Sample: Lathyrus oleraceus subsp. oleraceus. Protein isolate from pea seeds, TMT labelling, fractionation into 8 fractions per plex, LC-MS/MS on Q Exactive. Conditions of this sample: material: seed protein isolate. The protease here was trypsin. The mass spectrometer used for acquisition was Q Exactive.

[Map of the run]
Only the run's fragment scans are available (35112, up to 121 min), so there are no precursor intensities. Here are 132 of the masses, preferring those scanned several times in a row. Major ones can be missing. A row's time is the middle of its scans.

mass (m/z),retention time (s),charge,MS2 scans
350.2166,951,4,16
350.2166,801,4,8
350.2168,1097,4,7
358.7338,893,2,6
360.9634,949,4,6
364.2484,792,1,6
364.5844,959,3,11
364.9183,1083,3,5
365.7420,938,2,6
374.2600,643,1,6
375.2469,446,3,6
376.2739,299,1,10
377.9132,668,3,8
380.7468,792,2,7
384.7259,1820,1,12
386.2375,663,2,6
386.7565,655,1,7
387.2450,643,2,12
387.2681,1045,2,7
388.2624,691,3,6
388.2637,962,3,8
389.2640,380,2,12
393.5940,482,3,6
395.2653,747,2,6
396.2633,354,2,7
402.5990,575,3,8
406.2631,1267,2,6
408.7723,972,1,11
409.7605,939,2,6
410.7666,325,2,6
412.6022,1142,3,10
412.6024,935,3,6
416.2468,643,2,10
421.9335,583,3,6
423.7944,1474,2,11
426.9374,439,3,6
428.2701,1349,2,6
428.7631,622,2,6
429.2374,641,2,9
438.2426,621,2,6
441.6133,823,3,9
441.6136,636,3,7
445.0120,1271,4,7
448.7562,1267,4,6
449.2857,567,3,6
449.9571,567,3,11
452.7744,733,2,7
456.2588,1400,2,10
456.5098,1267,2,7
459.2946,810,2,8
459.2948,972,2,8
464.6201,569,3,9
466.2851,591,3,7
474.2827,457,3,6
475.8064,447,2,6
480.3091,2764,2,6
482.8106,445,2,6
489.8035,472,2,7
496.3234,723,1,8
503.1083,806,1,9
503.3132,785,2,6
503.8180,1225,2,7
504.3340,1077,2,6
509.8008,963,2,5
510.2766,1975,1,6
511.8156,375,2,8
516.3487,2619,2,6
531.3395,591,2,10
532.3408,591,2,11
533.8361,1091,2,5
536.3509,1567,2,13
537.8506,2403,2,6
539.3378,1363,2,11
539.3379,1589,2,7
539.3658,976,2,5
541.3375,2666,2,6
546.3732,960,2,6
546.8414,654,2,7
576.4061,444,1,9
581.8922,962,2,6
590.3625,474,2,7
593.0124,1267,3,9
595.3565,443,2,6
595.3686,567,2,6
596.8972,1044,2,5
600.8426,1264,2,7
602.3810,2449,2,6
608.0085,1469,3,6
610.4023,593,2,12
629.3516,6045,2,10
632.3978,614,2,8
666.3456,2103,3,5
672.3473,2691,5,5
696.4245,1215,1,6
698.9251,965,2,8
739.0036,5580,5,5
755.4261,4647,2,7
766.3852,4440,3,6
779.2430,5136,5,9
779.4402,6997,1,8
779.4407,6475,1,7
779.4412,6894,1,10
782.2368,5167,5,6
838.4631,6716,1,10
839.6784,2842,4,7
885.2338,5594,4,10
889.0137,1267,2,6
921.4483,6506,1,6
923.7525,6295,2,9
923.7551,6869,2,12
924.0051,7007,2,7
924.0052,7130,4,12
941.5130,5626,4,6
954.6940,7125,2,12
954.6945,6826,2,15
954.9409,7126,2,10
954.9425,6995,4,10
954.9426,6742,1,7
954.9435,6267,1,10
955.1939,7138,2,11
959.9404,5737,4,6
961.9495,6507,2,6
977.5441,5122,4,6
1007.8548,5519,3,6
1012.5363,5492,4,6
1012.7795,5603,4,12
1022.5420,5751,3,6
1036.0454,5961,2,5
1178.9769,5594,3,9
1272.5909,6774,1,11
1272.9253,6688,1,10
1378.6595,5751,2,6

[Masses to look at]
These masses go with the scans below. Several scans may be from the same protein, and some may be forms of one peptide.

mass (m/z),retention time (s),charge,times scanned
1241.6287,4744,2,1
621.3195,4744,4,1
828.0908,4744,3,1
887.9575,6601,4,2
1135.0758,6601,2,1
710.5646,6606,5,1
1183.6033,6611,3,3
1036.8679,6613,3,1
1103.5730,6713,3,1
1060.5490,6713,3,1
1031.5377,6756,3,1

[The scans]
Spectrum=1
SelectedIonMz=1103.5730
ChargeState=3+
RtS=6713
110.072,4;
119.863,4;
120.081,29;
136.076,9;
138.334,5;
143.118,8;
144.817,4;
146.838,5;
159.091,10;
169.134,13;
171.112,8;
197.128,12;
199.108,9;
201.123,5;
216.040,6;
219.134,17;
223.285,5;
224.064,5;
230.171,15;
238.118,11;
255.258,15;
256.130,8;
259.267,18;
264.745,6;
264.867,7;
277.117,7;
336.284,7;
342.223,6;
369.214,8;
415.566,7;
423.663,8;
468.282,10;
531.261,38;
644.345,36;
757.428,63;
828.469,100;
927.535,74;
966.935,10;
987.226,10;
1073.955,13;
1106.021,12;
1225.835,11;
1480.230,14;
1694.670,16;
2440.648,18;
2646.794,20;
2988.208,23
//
Peaks accounted for: y(2) (219.134), b(3) (531.261), b(4) (644.345), b(5) (757.428), b(6) (828.469), b(7) (927.535), y(2)-H2O (201.123), int. AV-CO (143.118), int. VP-CO (169.134), int. AV (171.112), int. VP (197.128), int. PT (199.108), int. PTG-H2O (238.118), int. PTG (256.130), int. AVPT (369.214), int. PTGIV (468.282), immonium F (120.081), immonium Y (136.076), immonium W (159.091), cleaved tag (230.171)
ID: (+229.16)-EGDIIAVPTGIVFWM(+15.99)YNDQDTPVIAVSL
ID confidence: unlikely
Other contenders: (+229.16)-EGDIIAVPTGIVFW(+15.99)MYNDQDTPVIAVSL (unlikely); (+229.16)-EGDIIAVPTGIVFWMYNDQDTP(+15.99)VIAVSL (unlikely); (+229.16)-EGDIIAVP(+15.99)TGIVFWMYNDQDTPVIAVSL (unlikely)
Same sequence; the site is what is uncertain.
From: Legumin A (LEGA, P02857) (or a close relative), if the peptide is right

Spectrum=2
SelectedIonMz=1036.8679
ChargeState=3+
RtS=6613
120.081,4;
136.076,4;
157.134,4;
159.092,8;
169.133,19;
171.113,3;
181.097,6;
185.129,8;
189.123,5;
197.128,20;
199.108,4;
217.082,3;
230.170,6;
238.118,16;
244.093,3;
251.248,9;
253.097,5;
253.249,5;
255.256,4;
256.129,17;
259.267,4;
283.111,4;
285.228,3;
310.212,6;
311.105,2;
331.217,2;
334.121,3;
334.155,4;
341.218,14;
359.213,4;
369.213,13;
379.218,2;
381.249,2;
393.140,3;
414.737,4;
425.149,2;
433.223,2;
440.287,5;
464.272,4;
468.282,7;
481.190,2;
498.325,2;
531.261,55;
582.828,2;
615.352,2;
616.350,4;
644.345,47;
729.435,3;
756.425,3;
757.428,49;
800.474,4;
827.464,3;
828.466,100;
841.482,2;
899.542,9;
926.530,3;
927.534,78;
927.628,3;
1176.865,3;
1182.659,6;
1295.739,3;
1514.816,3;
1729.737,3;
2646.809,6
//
Peaks accounted for: y(2) (189.123), y(5) (498.325), b(1) (359.213), b(3) (531.261), b(4) (644.345), b(5) (757.428), b(6) (828.466), b(7) (927.534), b(10) (1182.659), b(11) (1295.739), y(2)-H2O (171.113), a(1) (331.217), a(4) (616.350), a(5) (729.435), a(6) (800.474), a(7) (899.542), int. IA-CO (157.134), int. VP-CO (169.133), int. PT-H2O (181.097), int. IA (185.129), int. VP (197.128), int. PT (199.108), int. DT (217.082), int. PTG-H2O (238.118), int. DQ (244.093), int. PTG (256.129), int. M(+15.99)Y-CO (283.111), int. PVI (310.212), int. M(+15.99)Y (311.105), int. WM(+15.99) (334.121), int. FW (334.155), int. AVPT (369.213), int. IAVP (381.249), int. YND (393.140), int. M(+15.99)YN (425.149), int. VFW (433.223), int. PTGIV (468.282), int. FWM(+15.99) (481.190), int. PTGIVF (615.352), immonium F (120.081), immonium Y (136.076), immonium W (159.092), cleaved tag (230.170)
ID: (+229.16)-EGDIIAVPTGIVFWM(+15.99)YNDQDTPVIAV
ID confidence: likely
Other contenders: (+229.16)-EGDIIAVPTGIVFW(+15.99)MYNDQDTPVIAV (unlikely)
Same sequence; the site is what is uncertain.
From: Legumin A (LEGA, P02857) (or a close relative)

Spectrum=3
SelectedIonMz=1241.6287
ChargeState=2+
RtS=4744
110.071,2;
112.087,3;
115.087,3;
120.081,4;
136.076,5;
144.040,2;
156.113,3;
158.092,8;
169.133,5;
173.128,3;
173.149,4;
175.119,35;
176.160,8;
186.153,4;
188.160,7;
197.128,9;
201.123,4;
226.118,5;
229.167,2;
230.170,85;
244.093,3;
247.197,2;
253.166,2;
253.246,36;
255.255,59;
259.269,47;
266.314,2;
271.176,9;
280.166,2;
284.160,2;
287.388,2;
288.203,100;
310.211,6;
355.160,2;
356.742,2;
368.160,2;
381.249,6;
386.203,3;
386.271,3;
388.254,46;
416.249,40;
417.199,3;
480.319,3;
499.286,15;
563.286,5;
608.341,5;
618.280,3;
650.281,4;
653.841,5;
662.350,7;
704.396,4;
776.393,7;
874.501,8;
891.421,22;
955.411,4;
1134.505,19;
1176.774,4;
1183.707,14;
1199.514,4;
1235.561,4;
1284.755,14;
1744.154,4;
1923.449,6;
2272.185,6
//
Peaks accounted for: y(1) (175.119), y(2) (288.203), y(6) (704.396), y(8) (874.501), y(11) (1183.707), y(12) (1284.755), b(1) (416.249), b(2) (563.286), b(5) (955.411), y(1)-NH3 (158.092), y(2)-NH3 (271.176), y(3)-NH3 (386.203), b(2)-CH4SO (499.286), b(3)-CH4SO (662.350), b(4)-CH4SO (776.393), b(5)-CH4SO (891.421), b(7)-CH4SO (1134.505), b(8)-CH4SO (1235.561), a(1) (388.254), int. PVI (310.211), int. PVIA (381.249), int. SLTD (417.199), int. PVIAV (480.319), immonium R-NH3 (112.087), immonium Y (136.076), cleaved tag (230.170)
ID: (+229.16)-WM(+15.99)YNDQDTPVIAVSLTDIR
ID confidence: confident
From: Legumin A (LEGA, P02857) (or a close relative)

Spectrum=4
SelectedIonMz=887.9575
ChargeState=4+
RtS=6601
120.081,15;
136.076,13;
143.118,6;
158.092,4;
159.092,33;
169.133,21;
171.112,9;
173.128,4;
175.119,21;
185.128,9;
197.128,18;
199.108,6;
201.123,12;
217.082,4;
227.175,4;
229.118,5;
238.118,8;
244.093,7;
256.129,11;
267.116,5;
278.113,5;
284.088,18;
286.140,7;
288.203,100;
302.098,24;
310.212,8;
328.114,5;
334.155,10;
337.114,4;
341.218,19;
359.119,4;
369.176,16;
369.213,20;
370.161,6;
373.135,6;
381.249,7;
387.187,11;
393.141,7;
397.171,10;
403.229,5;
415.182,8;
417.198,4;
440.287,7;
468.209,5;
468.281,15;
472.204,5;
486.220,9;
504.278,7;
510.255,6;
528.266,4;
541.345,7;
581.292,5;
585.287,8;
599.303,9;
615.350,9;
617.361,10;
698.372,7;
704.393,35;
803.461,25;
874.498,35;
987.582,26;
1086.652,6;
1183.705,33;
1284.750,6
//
Relative to scan 3, this peptide measures about 1066.56 Da heavier. Recurring here: that scan's y(1), y(2), y(6), y(8), y(11) and y(12).
Peaks accounted for: y(1) (175.119), y(2) (288.203), y(3) (403.229), y(4) (504.278), y(5) (617.361), y(6) (704.393), y(7) (803.461), y(8) (874.498), y(9) (987.582), y(10) (1086.652), y(11) (1183.705), y(12) (1284.750), b(3) (302.098), b(4) (415.182), b(5) (528.266), b(6) (599.303), b(7) (698.372), y(1)-NH3 (158.092), b(3)-H2O (284.088), b(4)-H2O (397.171), b(5)-H2O (510.255), b(6)-H2O (581.292), a(4) (387.187), int. AV-CO (143.118), int. VP-CO (169.133), int. AV (171.112), int. SL-CO (173.128), int. IA (185.128), int. VP (197.128), int. PT (199.108), int. SL (201.123), int. DT (217.082), int. II (227.175), int. DI (229.118), int. PTG-H2O (238.118), int. DQ (244.093), int. PTG (256.129), int. YN (278.113), int. GDI (286.140), int. PVI (310.212), int. FW (334.155), int. DQD (359.119), int. AVPT (369.213), int. IAVP (381.249), int. YND (393.141), int. SLTD (417.198), int. PTGIV (468.281), int. PTGIVF (615.350), immonium F (120.081), immonium Y (136.076), immonium W (159.092)
ID: EGDIIAVPTGIVFWMYNDQDTPVIAVSLTDIR
ID confidence: confident
From: Legumin A (LEGA, P02857) (or a close relative)

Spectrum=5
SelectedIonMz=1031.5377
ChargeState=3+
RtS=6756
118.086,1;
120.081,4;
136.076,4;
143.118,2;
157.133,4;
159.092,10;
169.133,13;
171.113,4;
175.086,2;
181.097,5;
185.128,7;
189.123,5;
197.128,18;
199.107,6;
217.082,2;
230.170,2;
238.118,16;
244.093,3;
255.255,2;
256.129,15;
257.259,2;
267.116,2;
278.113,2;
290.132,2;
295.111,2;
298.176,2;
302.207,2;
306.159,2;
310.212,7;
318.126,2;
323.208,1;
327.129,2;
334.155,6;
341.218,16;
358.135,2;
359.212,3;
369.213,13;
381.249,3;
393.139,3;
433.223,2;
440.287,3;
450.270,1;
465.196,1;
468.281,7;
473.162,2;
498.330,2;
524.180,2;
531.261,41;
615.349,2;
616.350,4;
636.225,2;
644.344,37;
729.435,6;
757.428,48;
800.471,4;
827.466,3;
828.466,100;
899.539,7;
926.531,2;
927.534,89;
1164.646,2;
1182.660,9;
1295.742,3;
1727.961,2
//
Peaks accounted for: y(1) (118.086), y(2) (189.123), y(3) (302.207), y(5) (498.330), b(1) (359.212), b(3) (531.261), b(4) (644.344), b(5) (757.428), b(6) (828.466), b(7) (927.534), b(10) (1182.660), b(11) (1295.742), b(14) (1727.961), y(2)-H2O (171.113), b(10)-H2O (1164.646), a(4) (616.350), a(5) (729.435), a(6) (800.471), a(7) (899.539), int. IA-CO (157.133), int. VP-CO (169.133), int. PT-H2O (181.097), int. IA (185.128), int. VP (197.128), int. PT (199.107), int. DT (217.082), int. PTG-H2O (238.118), int. DQ (244.093), int. PTG (256.129), int. MY-CO (267.116), int. YN (278.113), int. WM-CO (290.132), int. MY (295.111), int. VPT (298.176), int. FW-CO (306.159), int. PVI (310.212), int. WM (318.126), int. FW (334.155), int. NDQ (358.135), int. AVPT (369.213), int. IAVP (381.249), int. YND (393.139), int. VFW (433.223), int. FWM (465.196), int. PTGIV (468.281), int. NDQD (473.162), int. MYND (524.180), int. PTGIVF (615.349), immonium F (120.081), immonium Y (136.076), immonium W (159.092), cleaved tag (230.170)
ID: (+229.16)-EGDIIAVPTGIVFWMYNDQDTPVIAV
ID confidence: confident
From: Legumin A (LEGA, P02857) (or a close relative)

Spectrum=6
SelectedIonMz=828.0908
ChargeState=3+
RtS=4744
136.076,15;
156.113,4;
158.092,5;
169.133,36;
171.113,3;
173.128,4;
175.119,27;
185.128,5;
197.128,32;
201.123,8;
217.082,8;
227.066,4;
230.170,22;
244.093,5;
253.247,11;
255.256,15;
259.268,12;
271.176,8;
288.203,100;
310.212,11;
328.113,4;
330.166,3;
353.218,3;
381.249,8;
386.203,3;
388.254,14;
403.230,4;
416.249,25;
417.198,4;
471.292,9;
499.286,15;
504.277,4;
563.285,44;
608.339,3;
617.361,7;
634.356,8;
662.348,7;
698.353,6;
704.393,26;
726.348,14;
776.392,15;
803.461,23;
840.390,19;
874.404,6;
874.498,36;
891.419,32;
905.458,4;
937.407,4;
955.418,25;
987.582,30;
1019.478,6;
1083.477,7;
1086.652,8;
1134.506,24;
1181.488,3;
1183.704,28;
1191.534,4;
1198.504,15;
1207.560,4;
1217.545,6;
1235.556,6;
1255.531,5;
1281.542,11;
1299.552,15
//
The same neutral mass as scan 3, at another charge and at about the same time. Recurring here: scan 3's b(1), b(2), b(5), y(1), y(2), y(6), y(8) and y(11).
Peaks accounted for: y(1) (175.119), y(2) (288.203), y(3) (403.230), y(4) (504.277), y(5) (617.361), y(6) (704.393), y(7) (803.461), y(8) (874.498), y(9) (987.582), y(10) (1086.652), y(11) (1183.704), b(1) (416.249), b(2) (563.285), b(3) (726.348), b(4) (840.390), b(5) (955.418), b(6) (1083.477), b(7) (1198.504), b(8) (1299.552), y(1)-NH3 (158.092), y(2)-NH3 (271.176), y(3)-NH3 (386.203), b(2)-CH4SO (499.286), b(3)-CH4SO (662.348), b(4)-CH4SO (776.392), b(5)-CH4SO (891.419), b(5)-H2O (937.407), b(6)-CH4SO (1019.478), b(7)-CH4SO (1134.506), b(8)-CH4SO (1235.556), b(8)-H2O (1281.542), a(1) (388.254), a(3) (698.353), int. PV-CO (169.133), int. AV (171.113), int. SL-CO (173.128), int. IA (185.128), int. PV (197.128), int. SL (201.123), int. DT (217.082), int. DQ (244.093), int. PVI (310.212), int. LTD (330.166), int. PVIA (381.249), int. SLTD (417.198), immonium Y (136.076), cleaved tag (230.170)
ID: (+229.16)-WM(+15.99)YNDQDTPVIAVSLTDIR
ID confidence: confident
From: Legumin A (LEGA, P02857) (or a close relative)

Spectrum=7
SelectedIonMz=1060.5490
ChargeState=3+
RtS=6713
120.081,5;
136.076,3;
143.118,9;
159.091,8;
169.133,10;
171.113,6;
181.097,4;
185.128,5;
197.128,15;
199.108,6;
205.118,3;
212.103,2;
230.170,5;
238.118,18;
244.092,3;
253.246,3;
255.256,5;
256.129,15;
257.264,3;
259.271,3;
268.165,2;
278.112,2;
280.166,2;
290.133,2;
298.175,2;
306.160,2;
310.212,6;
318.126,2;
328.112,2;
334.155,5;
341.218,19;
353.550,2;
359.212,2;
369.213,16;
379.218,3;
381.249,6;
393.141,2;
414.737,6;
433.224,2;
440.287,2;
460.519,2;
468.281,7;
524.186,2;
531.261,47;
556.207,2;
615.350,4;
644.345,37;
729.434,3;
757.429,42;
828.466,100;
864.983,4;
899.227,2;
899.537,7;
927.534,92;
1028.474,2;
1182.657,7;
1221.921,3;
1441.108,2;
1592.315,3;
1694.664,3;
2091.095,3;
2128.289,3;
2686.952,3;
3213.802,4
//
Against scan 5, this peptide measures about 87.03 Da heavier. Recurring here: that scan's b(1), b(3), b(4), b(5), b(6), b(7) and b(10). Moved by the same mass: scan 5's y(1) to 205.118 (y(2) here).
Peaks accounted for: y(2) (205.118), b(1) (359.212), b(3) (531.261), b(4) (644.345), b(5) (757.429), b(6) (828.466), b(7) (927.534), b(10) (1182.657), a(5) (729.434), a(7) (899.537), int. AV-CO (143.118), int. VP-CO (169.133), int. AV (171.113), int. PT-H2O (181.097), int. IA (185.128), int. VP (197.128), int. PT (199.108), int. PTG-H2O (238.118), int. DQ (244.092), int. PTG (256.129), int. AVP (268.165), int. YN (278.112), int. VPT-H2O (280.166), int. WM-CO (290.133), int. VPT (298.175), int. FW-CO (306.160), int. PVI (310.212), int. WM (318.126), int. FW (334.155), int. AVPT (369.213), int. IAVP (381.249), int. YND (393.141), int. VFW (433.224), int. PTGIV (468.281), int. PTGIVF (615.350), immonium F (120.081), immonium Y (136.076), immonium W (159.091), cleaved tag (230.170)
ID: (+229.16)-EGDIIAVPTGIVFWMYNDQDTPVIAVS
ID confidence: probable
From: Legumin A (LEGA, P02857) (or a close relative)

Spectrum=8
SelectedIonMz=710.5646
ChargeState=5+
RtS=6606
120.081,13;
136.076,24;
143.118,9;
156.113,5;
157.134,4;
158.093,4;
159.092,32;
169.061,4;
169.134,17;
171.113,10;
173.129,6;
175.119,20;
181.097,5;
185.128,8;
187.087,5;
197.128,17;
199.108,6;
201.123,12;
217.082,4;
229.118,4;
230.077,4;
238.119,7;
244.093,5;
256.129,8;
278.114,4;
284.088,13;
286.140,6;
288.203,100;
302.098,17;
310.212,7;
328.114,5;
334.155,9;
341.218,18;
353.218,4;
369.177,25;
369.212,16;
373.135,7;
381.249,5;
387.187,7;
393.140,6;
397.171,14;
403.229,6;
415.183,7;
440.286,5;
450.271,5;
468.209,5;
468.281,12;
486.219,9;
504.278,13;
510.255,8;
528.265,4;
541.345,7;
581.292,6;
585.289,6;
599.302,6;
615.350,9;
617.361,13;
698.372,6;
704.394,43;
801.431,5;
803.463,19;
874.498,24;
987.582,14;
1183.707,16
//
Same neutral mass as scan 4, at another charge and at about the same time. Shared peaks include scan 4's y(3), y(4), y(5), y(6), y(7), y(8), y(9) and y(11).
Peaks accounted for: y(1) (175.119), y(2) (288.203), y(3) (403.229), y(4) (504.278), y(5) (617.361), y(6) (704.394), y(7) (803.463), y(8) (874.498), y(9) (987.582), y(11) (1183.707), b(3) (302.098), b(4) (415.183), b(5) (528.265), b(6) (599.302), b(7) (698.372), y(1)-NH3 (158.093), b(2)-H2O (169.061), b(3)-H2O (284.088), b(4)-H2O (397.171), b(5)-H2O (510.255), b(6)-H2O (581.292), a(4) (387.187), int. AV-CO (143.118), int. IA-CO (157.134), int. VP-CO (169.134), int. AV (171.113), int. SL-CO (173.129), int. PT-H2O (181.097), int. IA (185.128), int. VP (197.128), int. PT (199.108), int. SL (201.123), int. DT (217.082), int. DI (229.118), int. ND (230.077), int. PTG-H2O (238.119), int. DQ (244.093), int. PTG (256.129), int. YN (278.114), int. GDI (286.140), int. PVI (310.212), int. FW (334.155), int. AVPT (369.212), int. IAVP (381.249), int. YND (393.140), int. PTGIV (468.281), int. PTGIVF (615.350), immonium F (120.081), immonium Y (136.076), immonium W (159.092)
ID: EGDIIAVPTGIVFWMYNDQDTPVIAVSLTDIR
ID confidence: probable
From: Legumin A (LEGA, P02857) (or a close relative)

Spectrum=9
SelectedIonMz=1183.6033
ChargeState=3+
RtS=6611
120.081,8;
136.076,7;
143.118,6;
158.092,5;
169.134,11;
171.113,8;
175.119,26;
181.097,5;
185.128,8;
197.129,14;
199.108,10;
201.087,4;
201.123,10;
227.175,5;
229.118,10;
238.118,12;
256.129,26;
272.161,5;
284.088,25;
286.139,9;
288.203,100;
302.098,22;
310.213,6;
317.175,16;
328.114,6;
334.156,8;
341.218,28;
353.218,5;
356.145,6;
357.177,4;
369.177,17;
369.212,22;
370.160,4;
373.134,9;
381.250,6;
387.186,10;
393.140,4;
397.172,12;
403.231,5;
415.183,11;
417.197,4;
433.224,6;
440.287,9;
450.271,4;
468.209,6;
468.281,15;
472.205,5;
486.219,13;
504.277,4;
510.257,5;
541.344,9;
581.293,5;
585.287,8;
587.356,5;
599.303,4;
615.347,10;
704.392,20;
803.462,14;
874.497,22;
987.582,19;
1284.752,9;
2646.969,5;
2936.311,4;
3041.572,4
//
The same neutral mass as scan 8, at another charge and at about the same time. Recurring here: that scan's y(1), y(2), y(3), y(4), y(6), y(7), y(8) and y(9).
Peaks accounted for: y(1) (175.119), y(2) (288.203), y(3) (403.231), y(4) (504.277), y(6) (704.392), y(7) (803.462), y(8) (874.497), y(9) (987.582), y(12) (1284.752), b(3) (302.098), b(4) (415.183), b(6) (599.303), y(1)-NH3 (158.092), b(3)-H2O (284.088), b(4)-H2O (397.172), b(5)-H2O (510.257), b(6)-H2O (581.293), a(4) (387.186), int. AV-CO (143.118), int. VP-CO (169.134), int. AV (171.113), int. PT-H2O (181.097), int. IA (185.128), int. VP (197.129), int. PT (199.108), int. SL (201.123), int. II (227.175), int. DI (229.118), int. PTG-H2O (238.118), int. PTG (256.129), int. TGI (272.161), int. GDI (286.139), int. PVI (310.213), int. FW (334.156), int. AVPT (369.212), int. IAVP (381.250), int. YND (393.140), int. SLTD (417.197), int. VFW (433.224), int. PTGIV (468.281), int. PTGIVF (615.347), immonium F (120.081), immonium Y (136.076)
ID: EGDIIAVPTGIVFWMYNDQDTPVIAVSLTDIR
ID confidence: probable
From: Legumin A (LEGA, P02857) (or a close relative)

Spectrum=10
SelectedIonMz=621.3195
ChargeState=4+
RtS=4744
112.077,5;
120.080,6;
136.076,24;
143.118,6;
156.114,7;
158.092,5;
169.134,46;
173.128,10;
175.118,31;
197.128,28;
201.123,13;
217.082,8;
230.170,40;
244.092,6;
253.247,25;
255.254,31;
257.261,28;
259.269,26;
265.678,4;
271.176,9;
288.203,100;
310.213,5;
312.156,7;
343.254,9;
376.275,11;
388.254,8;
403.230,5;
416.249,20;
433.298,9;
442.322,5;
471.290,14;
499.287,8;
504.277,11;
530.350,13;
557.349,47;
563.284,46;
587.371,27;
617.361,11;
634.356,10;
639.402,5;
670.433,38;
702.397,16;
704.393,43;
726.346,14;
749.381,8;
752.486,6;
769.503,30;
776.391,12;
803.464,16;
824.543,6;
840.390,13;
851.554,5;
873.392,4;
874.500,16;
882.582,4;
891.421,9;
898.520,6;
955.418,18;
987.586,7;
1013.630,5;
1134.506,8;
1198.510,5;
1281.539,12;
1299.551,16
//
Same neutral mass as scan 6, in a different charge state and at about the same time. Shared peaks include scan 6's y(2), y(3), y(4), y(5), y(6), y(7), y(8) and y(9).
Peaks accounted for: y(1) (175.118), y(2) (288.203), y(3) (403.230), y(4) (504.277), y(5) (617.361), y(6) (704.393), y(7) (803.464), y(8) (874.500), y(9) (987.586), b(1) (416.249), b(2) (563.284), b(3) (726.346), b(4) (840.390), b(5) (955.418), b(7) (1198.510), b(8) (1299.551), y(1)-NH3 (158.092), y(2)-NH3 (271.176), b(2)-CH4SO (499.287), b(4)-CH4SO (776.391), b(5)-CH4SO (891.421), b(7)-CH4SO (1134.506), b(8)-H2O (1281.539), a(1) (388.254), int. PV-CO (169.134), int. SL-CO (173.128), int. PV (197.128), int. SL (201.123), int. DT (217.082), int. DQ (244.092), int. PVI (310.213), immonium Y (136.076), cleaved tag (230.170)
ID: (+229.16)-WM(+15.99)YNDQDTPVIAVSLTDIR
ID confidence: confident
From: Legumin A (LEGA, P02857) (or a close relative)

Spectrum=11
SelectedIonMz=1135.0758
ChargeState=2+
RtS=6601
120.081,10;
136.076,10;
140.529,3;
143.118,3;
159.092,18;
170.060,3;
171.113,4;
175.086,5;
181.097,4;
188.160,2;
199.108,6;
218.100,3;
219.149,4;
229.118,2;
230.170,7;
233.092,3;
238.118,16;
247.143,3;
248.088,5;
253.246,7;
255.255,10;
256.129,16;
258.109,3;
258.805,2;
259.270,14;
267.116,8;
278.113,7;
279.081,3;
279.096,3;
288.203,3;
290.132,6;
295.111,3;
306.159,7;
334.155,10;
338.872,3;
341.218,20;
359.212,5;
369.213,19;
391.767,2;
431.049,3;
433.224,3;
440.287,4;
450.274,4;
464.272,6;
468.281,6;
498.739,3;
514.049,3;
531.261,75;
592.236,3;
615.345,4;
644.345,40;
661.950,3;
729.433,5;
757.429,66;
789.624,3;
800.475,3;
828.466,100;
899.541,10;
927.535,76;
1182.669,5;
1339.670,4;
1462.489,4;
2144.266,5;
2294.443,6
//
Relative to scan 5, this peptide measures about 823.45 Da lighter. The peaks in common include scan 5's b(1), b(3), b(4), b(5), b(6) and b(7).
Peaks accounted for: y(2) (248.088), b(1) (359.212), b(3) (531.261), b(4) (644.345), b(5) (757.429), b(6) (828.466), b(7) (927.535), a(5) (729.433), a(6) (800.475), a(7) (899.541), int. AV-CO (143.118), int. AV (171.113), int. PT-H2O (181.097), int. PT (199.108), int. VF-CO (219.149), int. DI (229.118), int. PTG-H2O (238.118), int. VF (247.143), int. PTG (256.129), int. MY-CO (267.116), int. YN (278.113), int. MY (295.111), int. FW-CO (306.159), int. FW (334.155), int. AVPT (369.213), int. VFW (433.224), int. PTGIV (468.281), immonium F (120.081), immonium Y (136.076), immonium W (159.092), cleaved tag (230.170)
ID: (+229.16)-EGDIIAVPTGIVFWMYND
ID confidence: probable
From: Legumin A (LEGA, P02857) (or a close relative)

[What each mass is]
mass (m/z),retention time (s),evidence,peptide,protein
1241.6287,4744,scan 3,(+229.16)-WM(+15.99)YNDQDTPVIAVSLTDIR,LEGA (or a close relative)
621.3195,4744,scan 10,(+229.16)-WM(+15.99)YNDQDTPVIAVSLTDIR,LEGA (or a close relative)
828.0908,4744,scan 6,(+229.16)-WM(+15.99)YNDQDTPVIAVSLTDIR,LEGA (or a close relative)
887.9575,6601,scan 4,EGDIIAVPTGIVFWMYNDQDTPVIAVSLTDIR,LEGA (or a close relative)
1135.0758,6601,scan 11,(+229.16)-EGDIIAVPTGIVFWMYND,LEGA (or a close relative)
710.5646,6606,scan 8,EGDIIAVPTGIVFWMYNDQDTPVIAVSLTDIR,LEGA (or a close relative)
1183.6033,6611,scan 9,EGDIIAVPTGIVFWMYNDQDTPVIAVSLTDIR,LEGA (or a close relative)
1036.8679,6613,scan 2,(+229.16)-EGDIIAVPTGIVFWM(+15.99)YNDQDTPVIAV (site uncertain),LEGA (or a close relative)
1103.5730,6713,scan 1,(+229.16)-EGDIIAVPTGIVFWM(+15.99)YNDQDTPVIAVSL (only a guess),"LEGA (or a close relative), if the peptide is right"
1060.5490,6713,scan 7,(+229.16)-EGDIIAVPTGIVFWMYNDQDTPVIAVS,LEGA (or a close relative)
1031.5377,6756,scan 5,(+229.16)-EGDIIAVPTGIVFWMYNDQDTPVIAV,LEGA (or a close relative)

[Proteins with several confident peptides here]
- Scans 2, 3, 4, 5, 6, 7, 8, 9, 10 and 11: 5 peptides of Legumin A (LEGA, P02857). These scans cover residues 137-168 of its 517 residues. Each could also come from a close relative. Scan 1 may belong here too.